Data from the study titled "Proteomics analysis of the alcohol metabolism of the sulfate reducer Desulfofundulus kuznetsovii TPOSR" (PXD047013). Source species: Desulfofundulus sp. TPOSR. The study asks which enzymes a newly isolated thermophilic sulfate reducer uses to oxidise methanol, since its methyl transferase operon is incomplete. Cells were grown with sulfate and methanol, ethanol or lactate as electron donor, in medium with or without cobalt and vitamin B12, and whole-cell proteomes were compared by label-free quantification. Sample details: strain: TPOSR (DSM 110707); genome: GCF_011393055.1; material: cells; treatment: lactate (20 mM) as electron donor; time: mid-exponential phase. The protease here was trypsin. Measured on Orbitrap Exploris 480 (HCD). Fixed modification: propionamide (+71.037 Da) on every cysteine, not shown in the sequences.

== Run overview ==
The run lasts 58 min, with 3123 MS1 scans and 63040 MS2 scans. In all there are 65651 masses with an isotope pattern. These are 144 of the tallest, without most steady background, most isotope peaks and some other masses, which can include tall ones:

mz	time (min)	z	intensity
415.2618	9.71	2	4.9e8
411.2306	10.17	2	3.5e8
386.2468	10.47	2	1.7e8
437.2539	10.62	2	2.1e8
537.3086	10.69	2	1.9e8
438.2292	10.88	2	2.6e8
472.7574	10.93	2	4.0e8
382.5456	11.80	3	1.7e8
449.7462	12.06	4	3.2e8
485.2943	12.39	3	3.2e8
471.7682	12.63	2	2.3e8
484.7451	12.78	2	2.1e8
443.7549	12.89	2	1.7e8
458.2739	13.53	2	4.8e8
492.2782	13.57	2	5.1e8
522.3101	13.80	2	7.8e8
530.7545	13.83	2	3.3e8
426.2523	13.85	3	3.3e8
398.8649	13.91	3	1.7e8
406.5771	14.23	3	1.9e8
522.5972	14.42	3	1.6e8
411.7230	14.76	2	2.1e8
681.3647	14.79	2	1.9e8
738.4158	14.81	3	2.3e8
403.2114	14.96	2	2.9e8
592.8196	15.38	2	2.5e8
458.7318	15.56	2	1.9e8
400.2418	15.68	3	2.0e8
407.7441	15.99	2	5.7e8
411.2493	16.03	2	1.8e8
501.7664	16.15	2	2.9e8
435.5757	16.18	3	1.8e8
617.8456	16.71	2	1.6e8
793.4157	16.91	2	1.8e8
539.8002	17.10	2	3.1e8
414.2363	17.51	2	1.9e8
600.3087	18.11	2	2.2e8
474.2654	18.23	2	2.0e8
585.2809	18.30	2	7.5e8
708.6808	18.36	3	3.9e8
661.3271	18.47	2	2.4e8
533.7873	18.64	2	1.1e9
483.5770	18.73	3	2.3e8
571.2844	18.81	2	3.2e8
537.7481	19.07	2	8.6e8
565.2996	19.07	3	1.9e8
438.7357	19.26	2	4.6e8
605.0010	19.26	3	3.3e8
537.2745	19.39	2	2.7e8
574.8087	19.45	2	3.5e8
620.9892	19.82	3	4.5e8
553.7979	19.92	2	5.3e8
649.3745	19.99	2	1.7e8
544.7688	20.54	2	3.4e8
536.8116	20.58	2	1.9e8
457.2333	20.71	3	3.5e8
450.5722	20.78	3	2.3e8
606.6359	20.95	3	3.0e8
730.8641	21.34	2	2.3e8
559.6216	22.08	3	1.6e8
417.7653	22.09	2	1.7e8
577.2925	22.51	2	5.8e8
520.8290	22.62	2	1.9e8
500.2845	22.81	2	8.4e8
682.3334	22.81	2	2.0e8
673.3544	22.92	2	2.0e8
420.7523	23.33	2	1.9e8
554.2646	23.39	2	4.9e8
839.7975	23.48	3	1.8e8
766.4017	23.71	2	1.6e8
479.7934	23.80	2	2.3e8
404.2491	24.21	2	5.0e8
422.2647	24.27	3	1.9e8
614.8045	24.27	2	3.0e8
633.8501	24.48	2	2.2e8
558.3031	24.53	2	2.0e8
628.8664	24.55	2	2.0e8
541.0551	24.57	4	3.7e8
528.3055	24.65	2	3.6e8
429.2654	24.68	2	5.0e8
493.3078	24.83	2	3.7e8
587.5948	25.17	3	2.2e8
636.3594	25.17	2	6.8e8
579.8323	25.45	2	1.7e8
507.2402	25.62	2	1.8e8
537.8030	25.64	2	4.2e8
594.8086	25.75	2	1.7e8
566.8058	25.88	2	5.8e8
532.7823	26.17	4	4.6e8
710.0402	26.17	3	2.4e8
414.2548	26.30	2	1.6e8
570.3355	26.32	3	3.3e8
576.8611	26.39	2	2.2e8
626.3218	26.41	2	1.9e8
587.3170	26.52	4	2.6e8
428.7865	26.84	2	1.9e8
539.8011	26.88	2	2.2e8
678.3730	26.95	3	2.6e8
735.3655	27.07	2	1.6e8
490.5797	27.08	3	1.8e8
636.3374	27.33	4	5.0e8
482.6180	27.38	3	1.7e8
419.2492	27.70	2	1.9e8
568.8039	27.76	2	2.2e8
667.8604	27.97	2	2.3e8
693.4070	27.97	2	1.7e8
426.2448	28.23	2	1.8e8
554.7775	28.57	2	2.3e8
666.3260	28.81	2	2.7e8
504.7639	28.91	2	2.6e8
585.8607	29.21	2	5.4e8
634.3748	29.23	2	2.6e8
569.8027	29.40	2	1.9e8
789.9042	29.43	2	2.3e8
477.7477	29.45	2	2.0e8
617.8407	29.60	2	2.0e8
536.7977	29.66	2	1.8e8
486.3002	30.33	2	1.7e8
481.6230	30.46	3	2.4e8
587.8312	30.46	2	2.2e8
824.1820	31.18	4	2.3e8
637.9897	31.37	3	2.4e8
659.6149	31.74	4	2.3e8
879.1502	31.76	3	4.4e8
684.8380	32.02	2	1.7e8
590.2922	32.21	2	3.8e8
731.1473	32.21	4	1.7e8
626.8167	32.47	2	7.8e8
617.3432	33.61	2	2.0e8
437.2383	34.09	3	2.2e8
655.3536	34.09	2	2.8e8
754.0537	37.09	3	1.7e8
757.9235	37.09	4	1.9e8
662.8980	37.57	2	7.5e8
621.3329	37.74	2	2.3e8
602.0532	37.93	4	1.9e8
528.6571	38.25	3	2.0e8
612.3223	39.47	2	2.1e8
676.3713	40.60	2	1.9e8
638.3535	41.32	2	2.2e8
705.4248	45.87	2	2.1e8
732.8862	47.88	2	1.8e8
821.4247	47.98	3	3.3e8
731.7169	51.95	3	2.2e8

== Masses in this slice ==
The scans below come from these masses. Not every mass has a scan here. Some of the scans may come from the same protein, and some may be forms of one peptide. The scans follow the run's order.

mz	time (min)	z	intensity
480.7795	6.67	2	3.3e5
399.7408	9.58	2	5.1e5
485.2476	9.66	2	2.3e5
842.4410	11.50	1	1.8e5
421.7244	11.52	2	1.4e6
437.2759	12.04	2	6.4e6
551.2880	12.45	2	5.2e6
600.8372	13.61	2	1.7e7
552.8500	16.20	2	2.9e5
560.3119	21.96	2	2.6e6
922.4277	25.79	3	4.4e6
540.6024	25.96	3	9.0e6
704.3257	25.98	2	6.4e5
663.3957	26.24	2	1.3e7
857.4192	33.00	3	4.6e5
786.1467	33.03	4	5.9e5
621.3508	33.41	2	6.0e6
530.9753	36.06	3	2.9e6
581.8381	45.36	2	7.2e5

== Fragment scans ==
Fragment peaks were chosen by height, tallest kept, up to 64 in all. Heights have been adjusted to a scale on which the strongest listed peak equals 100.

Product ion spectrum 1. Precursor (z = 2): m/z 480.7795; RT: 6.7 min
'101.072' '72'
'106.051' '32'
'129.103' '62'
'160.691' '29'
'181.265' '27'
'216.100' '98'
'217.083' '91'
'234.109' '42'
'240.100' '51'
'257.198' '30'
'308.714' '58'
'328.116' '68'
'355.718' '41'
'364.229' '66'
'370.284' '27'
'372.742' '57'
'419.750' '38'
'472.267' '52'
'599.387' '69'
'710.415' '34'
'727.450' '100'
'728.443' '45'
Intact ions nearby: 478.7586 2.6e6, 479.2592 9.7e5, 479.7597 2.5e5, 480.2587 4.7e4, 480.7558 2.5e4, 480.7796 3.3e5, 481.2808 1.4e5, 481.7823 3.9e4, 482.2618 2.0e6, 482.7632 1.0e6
Proposed peptide: KKLSAAQQS
Estimated confidence: firm, 99%
Protein: Protein-arginine kinase (mcsB, A0A1M6JZ25, Desulfofundulus thermosubterraneus)
Fragment ions:
| m/z | ion |
|---|---|
| 101.07 | Q immonium |
| 106.05 | y1 |
| 216.10 | y2-H2O |
| 217.08 | y2-NH3 |
| 234.11 | y2 |
| 257.20 | b2 |
| 355.72 | b7-NH3 2+ |
| 364.23 | b7 2+ |
| 370.28 | b3 |
| 419.75 | b8-NH3 2+ |
| 472.27 | prec-NH3 2+ |
| 599.39 | b6 |
| 727.45 | b7 |

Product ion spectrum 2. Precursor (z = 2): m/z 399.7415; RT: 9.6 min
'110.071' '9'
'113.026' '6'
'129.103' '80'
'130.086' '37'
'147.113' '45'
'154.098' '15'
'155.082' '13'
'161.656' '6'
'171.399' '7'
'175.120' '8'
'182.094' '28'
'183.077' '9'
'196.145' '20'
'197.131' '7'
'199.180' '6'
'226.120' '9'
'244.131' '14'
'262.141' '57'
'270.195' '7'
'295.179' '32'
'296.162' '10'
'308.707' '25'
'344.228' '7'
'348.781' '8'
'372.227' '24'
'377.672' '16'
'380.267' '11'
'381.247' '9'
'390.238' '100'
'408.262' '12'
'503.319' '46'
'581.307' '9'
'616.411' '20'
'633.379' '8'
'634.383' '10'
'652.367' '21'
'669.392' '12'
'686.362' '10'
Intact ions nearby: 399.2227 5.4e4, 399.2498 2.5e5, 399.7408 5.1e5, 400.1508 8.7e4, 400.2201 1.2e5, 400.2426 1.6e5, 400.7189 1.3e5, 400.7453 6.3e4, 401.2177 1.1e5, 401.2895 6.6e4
Proposed peptide: (pyro)-QALIKDK
Estimated confidence: firm, 99%
Protein: Septum site-determining protein MinD (SAMN02745219_01489, A0A1M6FJB3, Desulfofundulus thermosubterraneus)
Fragment ions:
| m/z | ion |
|---|---|
| 129.10 | y1-H2O |
| 130.09 | y1-NH3 |
| 147.11 | y1 |
| 155.08 | a2 |
| 183.08 | b2 |
| 244.13 | y2-H2O |
| 262.14 | y2 |
| 296.16 | b3 |
| 308.71 | y5 2+ |
| 344.23 | y6 2+ |
| 372.23 | y3-H2O |
| 390.24 | y3 |
| 503.32 | y4 |
| 616.41 | y5 |
| 652.37 | b6 |

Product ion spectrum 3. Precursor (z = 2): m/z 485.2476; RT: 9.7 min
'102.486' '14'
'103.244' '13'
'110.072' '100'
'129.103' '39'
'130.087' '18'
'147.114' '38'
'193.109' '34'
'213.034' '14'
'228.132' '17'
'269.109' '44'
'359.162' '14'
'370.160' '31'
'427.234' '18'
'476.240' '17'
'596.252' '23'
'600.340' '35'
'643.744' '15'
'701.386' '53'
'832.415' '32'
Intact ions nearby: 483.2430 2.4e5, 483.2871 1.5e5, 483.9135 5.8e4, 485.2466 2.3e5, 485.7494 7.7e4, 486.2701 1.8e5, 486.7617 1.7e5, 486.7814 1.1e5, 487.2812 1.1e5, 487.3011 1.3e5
Proposed peptide: HMTPEQVK
Estimated confidence: firm, 99%
Protein: Dissimilatory adenylylsulfate reductase alpha subunit (SAMN02745219_01758, A0A1M6GJN9, Desulfofundulus thermosubterraneus)
Fragment ions:
| m/z | ion |
|---|---|
| 110.07 | H immonium |
| 129.10 | y1-H2O |
| 130.09 | y1-NH3 |
| 147.11 | y1 |
| 269.11 | b2 |
| 370.16 | b3 |
| 476.24 | prec-H2O 2+ |
| 596.25 | b5 |
| 600.34 | y5 |
| 701.39 | y6 |
| 832.42 | y7 |

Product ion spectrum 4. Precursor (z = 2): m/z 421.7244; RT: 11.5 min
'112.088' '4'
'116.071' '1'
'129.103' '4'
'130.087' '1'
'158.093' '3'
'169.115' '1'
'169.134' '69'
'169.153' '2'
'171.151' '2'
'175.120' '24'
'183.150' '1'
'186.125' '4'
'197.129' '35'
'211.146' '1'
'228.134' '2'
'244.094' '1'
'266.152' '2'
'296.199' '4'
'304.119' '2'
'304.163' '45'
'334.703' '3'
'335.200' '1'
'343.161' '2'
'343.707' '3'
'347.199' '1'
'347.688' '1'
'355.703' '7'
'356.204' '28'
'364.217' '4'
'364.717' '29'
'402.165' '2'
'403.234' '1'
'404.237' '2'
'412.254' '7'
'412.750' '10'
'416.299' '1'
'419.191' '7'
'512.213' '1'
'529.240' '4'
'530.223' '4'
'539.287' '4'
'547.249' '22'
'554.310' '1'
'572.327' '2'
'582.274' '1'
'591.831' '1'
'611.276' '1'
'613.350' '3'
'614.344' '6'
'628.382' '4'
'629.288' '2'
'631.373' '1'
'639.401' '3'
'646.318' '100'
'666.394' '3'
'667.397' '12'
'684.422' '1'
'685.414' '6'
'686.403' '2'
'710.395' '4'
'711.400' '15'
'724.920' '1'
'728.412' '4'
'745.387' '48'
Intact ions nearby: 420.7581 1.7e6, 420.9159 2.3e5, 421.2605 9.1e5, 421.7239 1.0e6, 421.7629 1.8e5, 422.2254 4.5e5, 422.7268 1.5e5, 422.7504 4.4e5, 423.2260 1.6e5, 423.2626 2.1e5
Proposed peptide: PVVQDER
Estimated confidence: firm, 99%
Protein: Septum site-determining protein MinD (SAMN02745219_01489, A0A1M6FJB3, Desulfofundulus thermosubterraneus)
Fragment ions:
| m/z | ion |
|---|---|
| 112.09 | R-NH3 immonium |
| 158.09 | y1-NH3 |
| 169.13 | a2 |
| 175.12 | y1 |
| 197.13 | b2 |
| 228.13 | internal-VQ |
| 244.09 | internal-QD |
| 296.20 | b3 |
| 304.16 | y2 |
| 343.16 | internal-VQD |
| 402.17 | y3-NH3 |
| 419.19 | y3 |
| 529.24 | y4-H2O |
| 530.22 | y4-NH3 |
| 539.29 | b5 |
| 547.25 | y4 |
| 629.29 | y5-NH3 |
| 646.32 | y5 |
| 745.39 | y6 |

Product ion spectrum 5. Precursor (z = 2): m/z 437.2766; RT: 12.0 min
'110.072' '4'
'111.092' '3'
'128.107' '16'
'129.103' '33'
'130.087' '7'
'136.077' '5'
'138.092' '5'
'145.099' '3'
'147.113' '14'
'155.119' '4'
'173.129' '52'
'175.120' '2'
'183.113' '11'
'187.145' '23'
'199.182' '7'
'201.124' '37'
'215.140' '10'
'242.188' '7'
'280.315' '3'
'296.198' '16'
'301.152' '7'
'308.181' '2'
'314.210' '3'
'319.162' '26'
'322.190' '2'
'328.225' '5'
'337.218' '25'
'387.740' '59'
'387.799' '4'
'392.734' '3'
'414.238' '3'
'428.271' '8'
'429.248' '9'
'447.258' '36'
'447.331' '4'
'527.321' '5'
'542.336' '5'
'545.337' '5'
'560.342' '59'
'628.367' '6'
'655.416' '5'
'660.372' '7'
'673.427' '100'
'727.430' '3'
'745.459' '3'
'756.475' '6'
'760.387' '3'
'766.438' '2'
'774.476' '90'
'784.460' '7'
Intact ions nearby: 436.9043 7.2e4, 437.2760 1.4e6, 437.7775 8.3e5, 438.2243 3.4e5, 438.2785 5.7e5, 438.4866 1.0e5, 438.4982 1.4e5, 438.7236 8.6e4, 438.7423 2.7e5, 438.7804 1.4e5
Proposed peptide: VTLIKGDK
Estimated confidence: firm, 99%
Protein: Copper amine oxidase-like N-terminal domain-containing protein (GFC01_04560, A0A6N7IPP7, Desulfofundulus thermobenzoicus)
Fragment ions:
| m/z | ion |
|---|---|
| 129.10 | y1-H2O |
| 130.09 | y1-NH3 |
| 147.11 | y1 |
| 173.13 | a2 |
| 183.11 | b2-H2O |
| 187.15 | internal-TL-CO |
| 201.12 | b2 |
| 215.14 | internal-TL |
| 242.19 | internal-IK |
| 296.20 | b3-H2O |
| 301.15 | y3-H2O |
| 314.21 | b3 |
| 319.16 | y3 |
| 328.23 | internal-TLI |
| 337.22 | y6 2+ |
| 387.74 | y7 2+ |
| 414.24 | internal-IKGD |
| 428.27 | prec-H2O 2+ |
| 429.25 | y4-H2O |
| 447.26 | y4 |
| 542.34 | y5-H2O |
| 560.34 | y5 |
| 655.42 | y6-H2O |
| 673.43 | y6 |
| 774.48 | y7 |

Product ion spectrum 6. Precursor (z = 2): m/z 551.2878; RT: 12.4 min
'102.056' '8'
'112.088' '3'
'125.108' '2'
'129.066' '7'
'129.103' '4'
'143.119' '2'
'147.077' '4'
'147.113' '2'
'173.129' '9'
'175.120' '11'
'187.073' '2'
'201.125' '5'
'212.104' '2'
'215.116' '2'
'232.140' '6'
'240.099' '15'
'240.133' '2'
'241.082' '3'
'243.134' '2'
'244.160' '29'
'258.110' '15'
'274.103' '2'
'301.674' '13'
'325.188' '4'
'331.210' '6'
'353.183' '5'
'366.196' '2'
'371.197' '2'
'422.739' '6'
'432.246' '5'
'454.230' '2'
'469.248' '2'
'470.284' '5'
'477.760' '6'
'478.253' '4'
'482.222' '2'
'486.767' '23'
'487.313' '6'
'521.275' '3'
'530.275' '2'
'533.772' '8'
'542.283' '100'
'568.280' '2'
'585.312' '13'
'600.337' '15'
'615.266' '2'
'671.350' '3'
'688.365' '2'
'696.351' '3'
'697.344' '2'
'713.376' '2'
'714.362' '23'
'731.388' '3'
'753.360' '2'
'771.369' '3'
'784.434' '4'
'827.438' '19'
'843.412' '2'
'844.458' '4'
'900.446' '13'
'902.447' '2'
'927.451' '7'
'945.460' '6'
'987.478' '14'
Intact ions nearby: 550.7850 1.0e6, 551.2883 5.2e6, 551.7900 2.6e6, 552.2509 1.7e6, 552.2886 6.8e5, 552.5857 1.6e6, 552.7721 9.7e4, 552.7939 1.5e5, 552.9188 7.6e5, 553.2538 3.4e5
Proposed peptide: EQLEDRVGR
Estimated confidence: firm, 99%
Protein: Protein-arginine kinase (mcsB, A0A1M6JZ25, Desulfofundulus thermosubterraneus)
Fragment ions:
| m/z | ion |
|---|---|
| 102.06 | a1 |
| 112.09 | R-NH3 immonium |
| 175.12 | y1 |
| 215.12 | y2-NH3 |
| 232.14 | y2 |
| 240.10 | b2-H2O |
| 241.08 | b2-NH3 |
| 243.13 | internal-LE |
| 244.16 | y4 2+ |
| 258.11 | b2 |
| 301.67 | y5 2+ |
| 331.21 | y3 |
| 353.18 | b3-H2O |
| 366.20 | y6 2+ |
| 371.20 | b3 |
| 422.74 | y7 2+ |
| 470.28 | y4-NH3 |
| 477.76 | y8-H2O 2+ |
| 478.25 | y8-NH3 2+ |
| 482.22 | b4-H2O |
| 486.77 | y8 2+ |
| 487.31 | y4 |
| 542.28 | prec-H2O 2+ |
| 585.31 | y5-NH3 |
| 615.27 | b5 |
| 713.38 | y6-H2O |
| 714.36 | y6-NH3 |
| 731.39 | y6 |
| 753.36 | b6-H2O |
| 771.37 | b6 |
| 827.44 | y7-NH3 |
| 927.45 | b8 |

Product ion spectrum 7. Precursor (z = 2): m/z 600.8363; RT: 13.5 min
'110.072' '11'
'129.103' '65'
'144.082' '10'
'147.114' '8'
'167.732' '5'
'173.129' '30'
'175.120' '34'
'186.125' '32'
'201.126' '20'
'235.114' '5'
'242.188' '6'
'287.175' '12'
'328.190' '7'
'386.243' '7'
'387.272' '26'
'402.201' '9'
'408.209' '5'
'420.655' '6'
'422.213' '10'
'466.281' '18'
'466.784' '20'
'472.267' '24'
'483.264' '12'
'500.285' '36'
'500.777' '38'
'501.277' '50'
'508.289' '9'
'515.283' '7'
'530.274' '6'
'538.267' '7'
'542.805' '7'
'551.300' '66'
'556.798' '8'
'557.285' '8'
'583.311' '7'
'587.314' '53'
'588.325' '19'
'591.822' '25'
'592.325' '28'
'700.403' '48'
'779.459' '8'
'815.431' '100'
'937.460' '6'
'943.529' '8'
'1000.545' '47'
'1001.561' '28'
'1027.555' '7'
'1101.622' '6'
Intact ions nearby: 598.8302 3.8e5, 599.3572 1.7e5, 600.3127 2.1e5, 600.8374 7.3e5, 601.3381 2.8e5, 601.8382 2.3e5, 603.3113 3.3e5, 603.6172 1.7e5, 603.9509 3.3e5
Proposed peptide: VTGKDLSPVER
Estimated confidence: firm, 99%
Protein: Protein-arginine kinase (mcsB, A0A1M6JZ25, Desulfofundulus thermosubterraneus)
Fragment ions:
| m/z | ion |
|---|---|
| 173.13 | a2 |
| 175.12 | y1 |
| 186.13 | internal-GK |
| 201.13 | b2 |
| 287.18 | internal-TGK |
| 386.24 | b4 |
| 402.20 | internal-TGKD |
| 472.27 | y8 2+ |
| 483.26 | b5-H2O |
| 500.29 | y4 |
| 500.78 | y9 2+ |
| 551.30 | y10 2+ |
| 587.31 | y5 |
| 592.33 | prec-NH3 2+ |
| 700.40 | y6 |
| 815.43 | y7 |
| 943.53 | y8 |
| 1000.55 | y9 |

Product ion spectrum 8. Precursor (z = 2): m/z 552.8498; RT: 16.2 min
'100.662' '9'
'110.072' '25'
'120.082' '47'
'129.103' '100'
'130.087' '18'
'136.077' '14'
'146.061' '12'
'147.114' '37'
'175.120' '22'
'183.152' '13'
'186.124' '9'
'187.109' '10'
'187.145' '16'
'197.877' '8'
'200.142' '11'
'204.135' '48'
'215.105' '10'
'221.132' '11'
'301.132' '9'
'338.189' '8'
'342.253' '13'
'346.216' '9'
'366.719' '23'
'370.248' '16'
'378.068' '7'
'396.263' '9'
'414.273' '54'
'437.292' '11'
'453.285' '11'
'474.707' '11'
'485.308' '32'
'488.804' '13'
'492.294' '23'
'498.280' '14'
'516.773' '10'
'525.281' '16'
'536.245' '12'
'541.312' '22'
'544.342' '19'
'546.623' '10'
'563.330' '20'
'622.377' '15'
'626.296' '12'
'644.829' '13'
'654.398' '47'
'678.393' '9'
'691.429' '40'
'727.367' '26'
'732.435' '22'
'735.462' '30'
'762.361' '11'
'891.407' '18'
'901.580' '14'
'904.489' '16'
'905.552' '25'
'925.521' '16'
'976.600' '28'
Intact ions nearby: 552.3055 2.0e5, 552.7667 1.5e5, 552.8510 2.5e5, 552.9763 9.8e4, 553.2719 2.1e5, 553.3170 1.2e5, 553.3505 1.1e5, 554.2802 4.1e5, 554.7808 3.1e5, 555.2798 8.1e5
Proposed peptide: none found

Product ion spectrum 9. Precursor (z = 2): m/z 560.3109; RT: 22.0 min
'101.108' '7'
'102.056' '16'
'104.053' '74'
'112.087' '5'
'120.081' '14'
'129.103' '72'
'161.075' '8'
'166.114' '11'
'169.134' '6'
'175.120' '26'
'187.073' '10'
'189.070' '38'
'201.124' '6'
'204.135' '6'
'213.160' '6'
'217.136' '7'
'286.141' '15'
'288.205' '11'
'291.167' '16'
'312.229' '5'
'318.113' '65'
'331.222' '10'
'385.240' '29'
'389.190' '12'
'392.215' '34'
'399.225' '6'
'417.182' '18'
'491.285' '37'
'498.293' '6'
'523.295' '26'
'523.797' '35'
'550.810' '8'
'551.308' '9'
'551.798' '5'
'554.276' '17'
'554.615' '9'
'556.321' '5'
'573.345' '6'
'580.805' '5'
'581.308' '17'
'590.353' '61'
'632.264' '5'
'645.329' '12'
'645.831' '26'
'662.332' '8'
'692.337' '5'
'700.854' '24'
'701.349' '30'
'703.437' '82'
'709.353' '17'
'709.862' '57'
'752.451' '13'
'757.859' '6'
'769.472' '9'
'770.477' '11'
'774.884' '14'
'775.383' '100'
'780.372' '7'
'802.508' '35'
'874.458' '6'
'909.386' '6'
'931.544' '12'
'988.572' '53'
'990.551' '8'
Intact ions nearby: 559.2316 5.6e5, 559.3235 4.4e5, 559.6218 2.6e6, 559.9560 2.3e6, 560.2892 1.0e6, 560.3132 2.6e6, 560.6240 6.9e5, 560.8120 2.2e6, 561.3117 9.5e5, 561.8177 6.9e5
Proposed peptide: MGEVIVVTSGK
Estimated confidence: firm, 99%
Protein: Septum site-determining protein MinD (SAMN02745219_01489, A0A1M6FJB3, Desulfofundulus thermosubterraneus)
Fragment ions:
| m/z | ion |
|---|---|
| 101.11 | K immonium |
| 102.06 | E immonium |
| 104.05 | M immonium |
| 129.10 | y1-H2O |
| 161.08 | a2 |
| 187.07 | internal-GE |
| 189.07 | b2 |
| 201.12 | internal-VT |
| 204.14 | y2 |
| 213.16 | internal-VI |
| 286.14 | internal-GEV |
| 291.17 | y3 |
| 312.23 | internal-VIV |
| 318.11 | b3 |
| 392.22 | y4 |
| 399.23 | internal-GEVI |
| 417.18 | b4 |
| 491.29 | y5 |
| 551.31 | prec-H2O 2+ |
| 551.80 | prec-NH3 2+ |
| 590.35 | y6 |
| 703.44 | y7 |
| 802.51 | y8 |
| 931.54 | y9 |
| 988.57 | y10 |

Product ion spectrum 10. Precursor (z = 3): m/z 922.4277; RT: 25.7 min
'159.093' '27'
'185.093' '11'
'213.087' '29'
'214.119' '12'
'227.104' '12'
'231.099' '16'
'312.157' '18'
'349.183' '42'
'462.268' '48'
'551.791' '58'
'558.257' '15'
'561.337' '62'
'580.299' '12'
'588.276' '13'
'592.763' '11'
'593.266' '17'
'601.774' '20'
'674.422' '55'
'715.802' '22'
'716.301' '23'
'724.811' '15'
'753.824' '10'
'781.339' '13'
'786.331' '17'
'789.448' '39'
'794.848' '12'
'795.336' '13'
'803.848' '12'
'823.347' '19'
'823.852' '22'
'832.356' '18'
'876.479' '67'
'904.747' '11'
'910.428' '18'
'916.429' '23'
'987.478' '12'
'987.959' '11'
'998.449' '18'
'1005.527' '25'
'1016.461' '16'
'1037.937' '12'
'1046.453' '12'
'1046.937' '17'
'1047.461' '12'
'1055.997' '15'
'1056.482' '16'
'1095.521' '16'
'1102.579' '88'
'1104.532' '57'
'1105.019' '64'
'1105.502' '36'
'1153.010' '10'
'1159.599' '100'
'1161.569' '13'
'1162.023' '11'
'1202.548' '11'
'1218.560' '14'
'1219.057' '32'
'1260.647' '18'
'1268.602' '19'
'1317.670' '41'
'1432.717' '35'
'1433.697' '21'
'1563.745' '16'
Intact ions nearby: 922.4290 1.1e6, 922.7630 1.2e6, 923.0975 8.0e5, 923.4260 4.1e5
Proposed peptide: ETVNNPHSHWMDGTGPESDIVISSR
Estimated confidence: firm, 99%
Protein: Protein-arginine kinase (mcsB, A0A1M6JZ25, Desulfofundulus thermosubterraneus)
Fragment ions:
| m/z | ion |
|---|---|
| 159.09 | W immonium |
| 213.09 | b2-H2O |
| 214.12 | internal-VN |
| 227.10 | internal-PE |
| 231.10 | b2 |
| 312.16 | b3-H2O |
| 349.18 | y3 |
| 462.27 | y4 |
| 551.79 | y10 2+ |
| 558.26 | b5 |
| 561.34 | y5 |
| 580.30 | y11 2+ |
| 592.76 | b10-H2O 2+ |
| 593.27 | b10-NH3 2+ |
| 601.77 | b10 2+ |
| 674.42 | y6 |
| 715.80 | b12-H2O 2+ |
| 716.30 | b12-NH3 2+ |
| 724.81 | b12 2+ |
| 789.45 | y7 |
| 794.85 | b14-H2O 2+ |
| 795.34 | b14-NH3 2+ |
| 803.85 | b14 2+ |
| 823.35 | b15-H2O 2+ |
| 823.85 | b15-NH3 2+ |
| 832.36 | b15 2+ |
| 876.48 | y8 |
| 916.43 | prec-H2O 3+ |
| 987.48 | y18 2+ |
| 998.45 | b9-H2O |
| 1005.53 | y9 |
| 1016.46 | b9 |
| 1037.94 | b19-NH3 2+ |
| 1046.45 | b19 2+ |
| 1047.46 | y19-NH3 2+ |
| 1056.00 | y19 2+ |
| 1095.52 | y20-H2O 2+ |
| 1102.58 | y10 |
| 1104.53 | y20 2+ |
| 1153.01 | y21-NH3 2+ |
| 1159.60 | y11 |
| 1202.55 | b10 |
| 1218.56 | y22 2+ |
| 1219.06 | y22 2+ iso1 |
| 1260.65 | y12 |
| 1317.67 | y13 |
| 1432.72 | y14 |
| 1563.75 | y15 |

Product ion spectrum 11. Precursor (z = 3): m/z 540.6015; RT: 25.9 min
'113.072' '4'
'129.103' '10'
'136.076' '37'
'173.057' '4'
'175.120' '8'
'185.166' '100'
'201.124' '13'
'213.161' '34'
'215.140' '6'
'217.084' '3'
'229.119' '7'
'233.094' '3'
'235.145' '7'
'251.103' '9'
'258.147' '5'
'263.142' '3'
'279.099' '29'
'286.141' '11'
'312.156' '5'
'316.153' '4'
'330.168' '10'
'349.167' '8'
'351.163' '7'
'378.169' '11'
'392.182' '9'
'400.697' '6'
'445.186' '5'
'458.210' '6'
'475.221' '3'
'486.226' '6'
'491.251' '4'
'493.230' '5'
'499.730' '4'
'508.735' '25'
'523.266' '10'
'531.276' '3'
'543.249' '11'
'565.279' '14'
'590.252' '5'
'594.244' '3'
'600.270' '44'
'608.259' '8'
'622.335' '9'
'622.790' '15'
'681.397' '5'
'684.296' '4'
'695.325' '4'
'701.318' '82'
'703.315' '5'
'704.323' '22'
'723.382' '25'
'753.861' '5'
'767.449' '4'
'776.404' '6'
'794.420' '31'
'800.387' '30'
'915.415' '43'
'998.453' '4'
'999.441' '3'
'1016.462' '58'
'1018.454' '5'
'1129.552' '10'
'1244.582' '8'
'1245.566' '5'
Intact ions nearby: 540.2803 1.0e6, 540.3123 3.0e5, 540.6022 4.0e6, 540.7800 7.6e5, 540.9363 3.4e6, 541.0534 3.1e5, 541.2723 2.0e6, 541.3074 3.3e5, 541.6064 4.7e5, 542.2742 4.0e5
Proposed peptide: IVYDITDVTGGHCR
Estimated confidence: firm, 99%
Protein: Septum site-determining protein MinD (SAMN02745219_01489, A0A1M6FJB3, Desulfofundulus thermosubterraneus)
Fragment ions:
| m/z | ion |
|---|---|
| 136.08 | Y immonium |
| 175.12 | y1 |
| 185.17 | a2 |
| 201.12 | internal-VT |
| 213.16 | b2 |
| 215.14 | internal-IT |
| 217.08 | internal-TD |
| 229.12 | internal-DI |
| 235.15 | internal-VY-CO |
| 251.10 | internal-YD-CO |
| 258.15 | internal-VTG |
| 263.14 | internal-VY |
| 279.10 | internal-YD |
| 312.16 | internal-DIT-H2O |
| 316.15 | internal-TDV |
| 330.17 | internal-DIT |
| 349.17 | y2 |
| 351.16 | y6 2+ |
| 378.17 | internal-VYD |
| 392.18 | y7-NH3 2+ |
| 400.70 | y7 2+ |
| 458.21 | y8 2+ |
| 486.23 | y3 |
| 491.25 | b4 |
| 493.23 | internal-YDIT |
| 499.73 | y9-H2O 2+ |
| 508.74 | y9 2+ |
| 543.25 | y4 |
| 565.28 | y10 2+ |
| 600.27 | y5 |
| 622.79 | y11 2+ |
| 684.30 | y6-NH3 |
| 701.32 | y6 |
| 704.32 | y12 2+ |
| 753.86 | y13 2+ |
| 800.39 | y7 |
| 915.42 | y8 |
| 998.45 | y9-H2O |
| 999.44 | y9-NH3 |
| 1016.46 | y9 |
| 1129.55 | y10 |
| 1244.58 | y11 |

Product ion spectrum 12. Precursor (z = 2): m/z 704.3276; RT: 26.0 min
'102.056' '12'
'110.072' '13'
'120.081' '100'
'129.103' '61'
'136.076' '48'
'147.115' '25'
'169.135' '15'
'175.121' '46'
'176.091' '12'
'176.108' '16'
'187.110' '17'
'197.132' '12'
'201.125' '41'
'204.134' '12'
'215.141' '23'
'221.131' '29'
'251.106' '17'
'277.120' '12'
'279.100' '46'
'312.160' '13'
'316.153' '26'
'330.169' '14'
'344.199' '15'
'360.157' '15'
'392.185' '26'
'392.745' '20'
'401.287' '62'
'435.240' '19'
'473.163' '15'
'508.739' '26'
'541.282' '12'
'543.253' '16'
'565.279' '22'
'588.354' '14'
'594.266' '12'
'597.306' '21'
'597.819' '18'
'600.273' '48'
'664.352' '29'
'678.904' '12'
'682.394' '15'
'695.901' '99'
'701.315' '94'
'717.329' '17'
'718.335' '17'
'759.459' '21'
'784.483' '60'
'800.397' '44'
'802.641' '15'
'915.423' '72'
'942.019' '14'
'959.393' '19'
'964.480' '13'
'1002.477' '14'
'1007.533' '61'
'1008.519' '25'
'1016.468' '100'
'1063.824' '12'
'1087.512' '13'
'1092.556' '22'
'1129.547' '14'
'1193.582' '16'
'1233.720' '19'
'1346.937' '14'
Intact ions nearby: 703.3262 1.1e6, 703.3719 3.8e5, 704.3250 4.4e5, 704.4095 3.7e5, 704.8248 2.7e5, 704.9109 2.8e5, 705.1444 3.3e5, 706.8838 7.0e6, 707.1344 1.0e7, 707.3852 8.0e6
Relative to scan 11, the neutral mass is about 212.14 Da lighter. The two peak together, so the shorter may have broken off the longer in the ion source. Shared peaks include scan 11's y5, y6, y7, y8, y9, y9 2+, y10 and y10 2+.
Proposed peptide: YDITDVTGGHCR
Estimated confidence: good, 90%
Protein: Septum site-determining protein MinD (SAMN02745219_01489, A0A1M6FJB3, Desulfofundulus thermosubterraneus)
Fragment ions:
| m/z | ion |
|---|---|
| 110.07 | H immonium |
| 136.08 | Y immonium |
| 175.12 | y1 |
| 251.11 | a2 |
| 279.10 | b2 |
| 312.16 | internal-DIT-H2O |
| 316.15 | internal-TDV |
| 330.17 | internal-DIT |
| 392.19 | b3 |
| 508.74 | y9 2+ |
| 543.25 | y4 |
| 565.28 | y10 2+ |
| 600.27 | y5 |
| 701.32 | y6 |
| 800.40 | y7 |
| 915.42 | y8 |
| 1016.47 | y9 |
| 1129.55 | y10 |

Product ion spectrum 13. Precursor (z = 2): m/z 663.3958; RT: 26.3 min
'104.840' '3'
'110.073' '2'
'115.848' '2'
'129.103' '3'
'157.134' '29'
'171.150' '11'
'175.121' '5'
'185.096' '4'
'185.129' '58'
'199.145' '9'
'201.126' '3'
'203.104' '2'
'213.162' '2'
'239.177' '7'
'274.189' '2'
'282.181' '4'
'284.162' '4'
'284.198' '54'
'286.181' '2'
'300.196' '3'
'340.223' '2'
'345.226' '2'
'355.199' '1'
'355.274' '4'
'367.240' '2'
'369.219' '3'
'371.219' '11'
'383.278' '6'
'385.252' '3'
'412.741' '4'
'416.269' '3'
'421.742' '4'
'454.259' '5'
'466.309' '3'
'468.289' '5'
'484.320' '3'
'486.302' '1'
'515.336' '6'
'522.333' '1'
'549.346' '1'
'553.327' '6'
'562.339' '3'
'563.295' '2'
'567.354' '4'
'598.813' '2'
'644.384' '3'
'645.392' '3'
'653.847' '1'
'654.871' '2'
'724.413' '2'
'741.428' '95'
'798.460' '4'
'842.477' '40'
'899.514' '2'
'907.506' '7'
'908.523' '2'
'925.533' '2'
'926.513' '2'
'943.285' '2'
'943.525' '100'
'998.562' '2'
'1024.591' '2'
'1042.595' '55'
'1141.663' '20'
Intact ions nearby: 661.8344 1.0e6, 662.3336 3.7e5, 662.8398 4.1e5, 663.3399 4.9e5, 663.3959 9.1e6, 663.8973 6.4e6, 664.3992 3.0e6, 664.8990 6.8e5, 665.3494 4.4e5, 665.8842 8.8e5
Proposed peptide: AIVVTTPEVAAVR
Estimated confidence: firm, 99%
Protein: Septum site-determining protein MinD (SAMN02745219_01489, A0A1M6FJB3, Desulfofundulus thermosubterraneus)
Fragment ions:
| m/z | ion |
|---|---|
| 157.13 | a2 |
| 171.15 | internal-VV-CO |
| 175.12 | y1 |
| 185.13 | b2 |
| 199.15 | internal-VV |
| 201.13 | internal-VT |
| 203.10 | internal-TT |
| 213.16 | internal-IV |
| 274.19 | y2 |
| 282.18 | internal-VVT-H2O |
| 284.20 | b3 |
| 300.20 | internal-VVT |
| 345.23 | y3 |
| 371.22 | y7 2+ |
| 412.74 | y8-H2O 2+ |
| 421.74 | y8 2+ |
| 466.31 | b5-H2O |
| 484.32 | b5 |
| 515.34 | y5 |
| 567.35 | b6-H2O |
| 741.43 | y7 |
| 842.48 | y8 |
| 943.53 | y9 |
| 1024.59 | y10-H2O |
| 1042.60 | y10 |
| 1141.66 | y11 |

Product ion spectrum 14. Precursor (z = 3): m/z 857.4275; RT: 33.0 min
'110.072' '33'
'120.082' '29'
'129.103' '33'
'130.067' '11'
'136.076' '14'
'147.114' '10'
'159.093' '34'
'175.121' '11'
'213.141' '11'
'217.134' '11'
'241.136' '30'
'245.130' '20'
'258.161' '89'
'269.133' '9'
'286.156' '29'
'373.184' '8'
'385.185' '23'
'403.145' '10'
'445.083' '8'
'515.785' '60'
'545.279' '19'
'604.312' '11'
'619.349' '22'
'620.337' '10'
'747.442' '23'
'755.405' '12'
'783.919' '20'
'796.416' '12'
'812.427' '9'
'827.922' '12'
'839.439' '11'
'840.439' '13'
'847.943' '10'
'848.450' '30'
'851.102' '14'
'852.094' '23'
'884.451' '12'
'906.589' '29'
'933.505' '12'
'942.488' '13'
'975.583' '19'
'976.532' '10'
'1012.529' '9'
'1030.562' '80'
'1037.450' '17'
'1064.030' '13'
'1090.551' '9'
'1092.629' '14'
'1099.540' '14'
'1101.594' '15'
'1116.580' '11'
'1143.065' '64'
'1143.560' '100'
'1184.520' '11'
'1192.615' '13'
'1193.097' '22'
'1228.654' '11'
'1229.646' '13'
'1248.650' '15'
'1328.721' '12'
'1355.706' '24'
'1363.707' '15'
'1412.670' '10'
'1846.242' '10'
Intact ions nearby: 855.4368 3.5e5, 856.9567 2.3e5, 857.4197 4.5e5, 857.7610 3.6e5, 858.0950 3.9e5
Proposed peptide: WVSADELDKYDFAPADKPFVEK
Estimated confidence: firm, 99%
Protein: 8-oxo-dGTP diphosphatase (SAMN02745219_00396, A0A1M6BD34, Desulfofundulus thermosubterraneus)
Fragment ions:
| m/z | ion |
|---|---|
| 120.08 | F immonium |
| 129.10 | y1-H2O |
| 130.07 | y2-NH3 2+ |
| 136.08 | Y immonium |
| 147.11 | y1 |
| 159.09 | W immonium |
| 217.13 | internal-PF-CO |
| 245.13 | internal-PF |
| 258.16 | a2 |
| 286.16 | b2 |
| 373.18 | b3 |
| 515.79 | y9 2+ |
| 619.35 | y5 |
| 747.44 | y6 |
| 827.92 | y14 2+ |
| 933.51 | y8 |
| 1012.53 | y9-H2O |
| 1030.56 | y9 |
| 1064.03 | y18 2+ |
| 1090.55 | y19-H2O 2+ |
| 1099.54 | y19 2+ |
| 1101.59 | y10 |
| 1143.07 | y20 2+ |
| 1143.56 | y20 2+ iso1 |
| 1192.62 | y21 2+ |
| 1248.65 | y11 |
| 1363.71 | y12 |

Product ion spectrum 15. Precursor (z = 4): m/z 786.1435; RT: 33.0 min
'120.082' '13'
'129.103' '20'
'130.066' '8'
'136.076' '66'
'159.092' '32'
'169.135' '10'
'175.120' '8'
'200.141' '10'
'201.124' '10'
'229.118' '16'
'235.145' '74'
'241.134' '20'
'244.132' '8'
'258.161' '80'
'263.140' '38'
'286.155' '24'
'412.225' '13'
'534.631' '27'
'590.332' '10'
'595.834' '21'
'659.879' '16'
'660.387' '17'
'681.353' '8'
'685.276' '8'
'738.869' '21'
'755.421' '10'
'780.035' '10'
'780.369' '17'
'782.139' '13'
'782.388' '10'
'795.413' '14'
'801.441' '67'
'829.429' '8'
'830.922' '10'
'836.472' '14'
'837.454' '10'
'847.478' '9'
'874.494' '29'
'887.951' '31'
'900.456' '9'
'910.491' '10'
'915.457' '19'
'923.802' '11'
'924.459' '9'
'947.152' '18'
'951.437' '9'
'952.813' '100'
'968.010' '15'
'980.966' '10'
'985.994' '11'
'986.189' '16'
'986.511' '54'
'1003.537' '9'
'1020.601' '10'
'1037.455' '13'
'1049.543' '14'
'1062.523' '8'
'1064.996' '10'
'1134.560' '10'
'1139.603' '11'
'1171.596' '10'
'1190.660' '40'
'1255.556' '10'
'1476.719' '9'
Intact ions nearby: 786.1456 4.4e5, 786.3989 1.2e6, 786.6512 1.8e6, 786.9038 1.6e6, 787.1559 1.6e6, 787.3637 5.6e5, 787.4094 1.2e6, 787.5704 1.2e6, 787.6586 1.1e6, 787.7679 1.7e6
Proposed peptide: WVSADELDKYDFAPADKPFVEKIQSSR
Estimated confidence: good, 90%
Protein: 8-oxo-dGTP diphosphatase (SAMN02745219_00396, A0A1M6BD34, Desulfofundulus thermosubterraneus)
Fragment ions:
| m/z | ion |
|---|---|
| 120.08 | F immonium |
| 136.08 | Y immonium |
| 159.09 | W immonium |
| 175.12 | y1 |
| 201.12 | internal-LD-CO |
| 229.12 | internal-LD |
| 244.13 | internal-DK |
| 258.16 | a2 |
| 286.16 | b2 |
| 412.23 | internal-PADK |
| 534.63 | y14 3+ |
| 590.33 | y5 |
| 595.83 | y10 2+ |
| 659.88 | y11 2+ |
| 801.44 | y14 2+ |
| 847.48 | y7 |
| 910.49 | y16 2+ |
| 923.80 | y24 3+ |
| 952.81 | y25 3+ |
| 968.01 | y17 2+ |
| 1049.54 | y18 2+ |
| 1190.66 | y10 |

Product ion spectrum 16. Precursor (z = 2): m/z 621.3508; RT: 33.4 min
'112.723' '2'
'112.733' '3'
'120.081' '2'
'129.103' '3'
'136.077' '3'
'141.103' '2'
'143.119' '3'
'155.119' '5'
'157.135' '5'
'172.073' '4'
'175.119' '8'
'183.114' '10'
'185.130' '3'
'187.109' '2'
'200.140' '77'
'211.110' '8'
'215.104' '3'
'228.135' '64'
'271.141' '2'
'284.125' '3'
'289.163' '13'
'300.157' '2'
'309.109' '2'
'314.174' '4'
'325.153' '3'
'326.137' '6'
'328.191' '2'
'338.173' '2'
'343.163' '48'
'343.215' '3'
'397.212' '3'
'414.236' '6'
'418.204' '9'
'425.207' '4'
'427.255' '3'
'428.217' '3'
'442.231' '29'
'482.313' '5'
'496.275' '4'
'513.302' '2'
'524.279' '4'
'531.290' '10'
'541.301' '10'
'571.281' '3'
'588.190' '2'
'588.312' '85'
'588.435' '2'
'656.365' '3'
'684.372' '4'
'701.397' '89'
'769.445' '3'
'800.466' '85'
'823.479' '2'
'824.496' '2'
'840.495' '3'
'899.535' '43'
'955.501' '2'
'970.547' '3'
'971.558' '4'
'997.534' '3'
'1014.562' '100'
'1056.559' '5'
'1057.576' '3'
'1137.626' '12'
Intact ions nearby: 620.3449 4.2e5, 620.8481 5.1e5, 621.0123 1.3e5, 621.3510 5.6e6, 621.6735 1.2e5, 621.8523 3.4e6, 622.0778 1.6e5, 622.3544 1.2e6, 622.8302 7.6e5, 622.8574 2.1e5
Proposed peptide: NLDVVLGLENR
Estimated confidence: firm, 99%
Protein: Septum site-determining protein MinD (SAMN02745219_01489, A0A1M6FJB3, Desulfofundulus thermosubterraneus)
Fragment ions:
| m/z | ion |
|---|---|
| 175.12 | y1 |
| 187.11 | internal-DV-CO |
| 200.14 | a2 |
| 211.11 | b2-NH3 |
| 215.10 | internal-DV |
| 228.14 | b2 |
| 289.16 | y2 |
| 300.16 | internal-GLE |
| 314.17 | internal-DVV |
| 325.15 | b3-H2O |
| 326.14 | b3-NH3 |
| 328.19 | internal-LDV |
| 343.16 | b3 |
| 414.24 | a4 |
| 418.20 | y3 |
| 425.21 | b4-NH3 |
| 427.26 | internal-LDVV |
| 442.23 | b4 |
| 513.30 | a5 |
| 524.28 | b5-NH3 |
| 531.29 | y4 |
| 541.30 | b5 |
| 571.28 | y5-NH3 |
| 588.31 | y5 |
| 684.37 | y6-NH3 |
| 701.40 | y6 |
| 800.47 | y7 |
| 824.50 | b8 |
| 899.54 | y8 |
| 997.53 | y9-NH3 |
| 1014.56 | y9 |

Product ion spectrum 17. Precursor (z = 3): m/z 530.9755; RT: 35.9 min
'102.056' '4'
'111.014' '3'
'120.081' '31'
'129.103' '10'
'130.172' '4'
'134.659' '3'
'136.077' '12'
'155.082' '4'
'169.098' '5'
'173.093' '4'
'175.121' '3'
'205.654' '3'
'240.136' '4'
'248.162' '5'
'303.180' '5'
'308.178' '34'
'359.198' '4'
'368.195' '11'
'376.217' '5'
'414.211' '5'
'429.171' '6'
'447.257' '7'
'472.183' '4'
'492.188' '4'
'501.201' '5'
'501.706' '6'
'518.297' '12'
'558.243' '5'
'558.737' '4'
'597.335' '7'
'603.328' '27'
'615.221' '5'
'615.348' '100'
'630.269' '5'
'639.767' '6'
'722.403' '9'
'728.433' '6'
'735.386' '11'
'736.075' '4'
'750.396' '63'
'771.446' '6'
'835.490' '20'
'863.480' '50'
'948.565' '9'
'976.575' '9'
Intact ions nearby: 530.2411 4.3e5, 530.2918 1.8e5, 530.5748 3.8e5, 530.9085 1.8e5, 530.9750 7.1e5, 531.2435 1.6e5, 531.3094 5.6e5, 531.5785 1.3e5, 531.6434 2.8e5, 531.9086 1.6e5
Proposed peptide: RFEGLFLLPAAQTK
Estimated confidence: firm, 99%
Protein: Septum site-determining protein MinD (SAMN02745219_01489, A0A1M6FJB3, Desulfofundulus thermosubterraneus)
Fragment ions:
| m/z | ion |
|---|---|
| 102.06 | E immonium |
| 120.08 | F immonium |
| 129.10 | y1-H2O |
| 169.10 | internal-PA |
| 240.14 | internal-PAA |
| 248.16 | y2 |
| 308.18 | y6 2+ |
| 359.20 | y3-NH3 |
| 368.20 | internal-PAAQ |
| 376.22 | y3 |
| 447.26 | y4 |
| 518.30 | y5 |
| 597.34 | y6-H2O |
| 603.33 | b5 |
| 615.35 | y6 |
| 722.40 | a6 |
| 728.43 | y7 |
| 750.40 | b6 |
| 835.49 | a7 |
| 863.48 | b7 |

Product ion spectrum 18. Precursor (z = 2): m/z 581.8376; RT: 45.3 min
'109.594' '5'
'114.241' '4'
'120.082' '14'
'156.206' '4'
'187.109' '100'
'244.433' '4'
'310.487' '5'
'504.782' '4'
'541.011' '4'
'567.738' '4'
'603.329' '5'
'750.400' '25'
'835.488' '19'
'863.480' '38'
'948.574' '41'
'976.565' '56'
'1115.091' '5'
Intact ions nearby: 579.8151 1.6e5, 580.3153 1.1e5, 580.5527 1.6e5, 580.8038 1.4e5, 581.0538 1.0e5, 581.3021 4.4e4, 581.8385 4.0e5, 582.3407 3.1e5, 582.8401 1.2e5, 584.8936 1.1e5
Relative to scan 17, the neutral mass is about 428.24 Da lighter. Shared peaks include that scan's b5, b6 and b7. Shifted by that mass: scan 17's y6 to 187.11 (y2 here).
Proposed peptide: RFEGLFLLPA
Estimated confidence: good, 85%
Protein: Septum site-determining protein MinD (SAMN02745219_01489, A0A1M6FJB3, Desulfofundulus thermosubterraneus)
Fragment ions:
| m/z | ion |
|---|---|
| 120.08 | F immonium |
| 187.11 | y2 |
| 603.33 | b5 |
| 750.40 | b6 |
| 835.49 | a7 |
| 863.48 | b7 |
| 948.57 | a8 |
| 976.57 | b8 |

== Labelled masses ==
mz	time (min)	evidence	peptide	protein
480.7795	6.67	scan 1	KKLSAAQQS	mcsB
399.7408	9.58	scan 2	(pyro)-QALIKDK	Septum site-determining protein MinD (A0A1M6FJB3)
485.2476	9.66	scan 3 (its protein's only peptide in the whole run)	HMTPEQVK	Dissimilatory adenylylsulfate reductase alpha subunit (A0A1M6GJN9) (rests on one peptide)
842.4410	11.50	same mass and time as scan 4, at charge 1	PVVQDER	Septum site-determining protein MinD (A0A1M6FJB3)
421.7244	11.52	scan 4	PVVQDER	Septum site-determining protein MinD (A0A1M6FJB3)
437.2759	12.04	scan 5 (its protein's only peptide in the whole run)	VTLIKGDK	Copper amine oxidase-like N-terminal domain-containing protein (A0A6N7IPP7) (rests on one peptide)
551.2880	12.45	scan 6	EQLEDRVGR	mcsB
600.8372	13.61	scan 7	VTGKDLSPVER	mcsB
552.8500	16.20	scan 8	unknown	-
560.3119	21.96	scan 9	MGEVIVVTSGK	Septum site-determining protein MinD (A0A1M6FJB3)
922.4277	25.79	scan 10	ETVNNPHSHWMDGTGPESDIVISSR	mcsB
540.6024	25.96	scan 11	IVYDITDVTGGHCR	Septum site-determining protein MinD (A0A1M6FJB3)
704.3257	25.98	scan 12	YDITDVTGGHCR	Septum site-determining protein MinD (A0A1M6FJB3)
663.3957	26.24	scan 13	AIVVTTPEVAAVR	Septum site-determining protein MinD (A0A1M6FJB3)
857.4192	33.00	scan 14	WVSADELDKYDFAPADKPFVEK	8-oxo-dGTP diphosphatase (A0A1M6BD34)
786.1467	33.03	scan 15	WVSADELDKYDFAPADKPFVEKIQSSR	8-oxo-dGTP diphosphatase (A0A1M6BD34)
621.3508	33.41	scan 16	NLDVVLGLENR	Septum site-determining protein MinD (A0A1M6FJB3)
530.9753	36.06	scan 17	RFEGLFLLPAAQTK	Septum site-determining protein MinD (A0A1M6FJB3)
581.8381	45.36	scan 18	RFEGLFLLPA	Septum site-determining protein MinD (A0A1M6FJB3)

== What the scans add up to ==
- Scans 1, 6, 7 and 10: 4 peptides of Protein-arginine kinase (mcsB, A0A1M6JZ25, Desulfofundulus thermosubterraneus). These scans cover residues 5-29, 266-274, 329-339 and 349-357 of its 357 residues.
- Scans 2, 4, 9, 11, 12, 13, 16, 17 and 18: 9 peptides of Septum site-determining protein MinD (SAMN02745219_01489, A0A1M6FJB3, Desulfofundulus thermosubterraneus). These scans cover residues 1-11, 45-69, 72-92, 138-150 and 217-223 of its 264 residues.
- Scans 14 and 15: 2 peptides of 8-oxo-dGTP diphosphatase (SAMN02745219_00396, A0A1M6BD34, Desulfofundulus thermosubterraneus). These scans cover residues 101-127 of its 130 residues.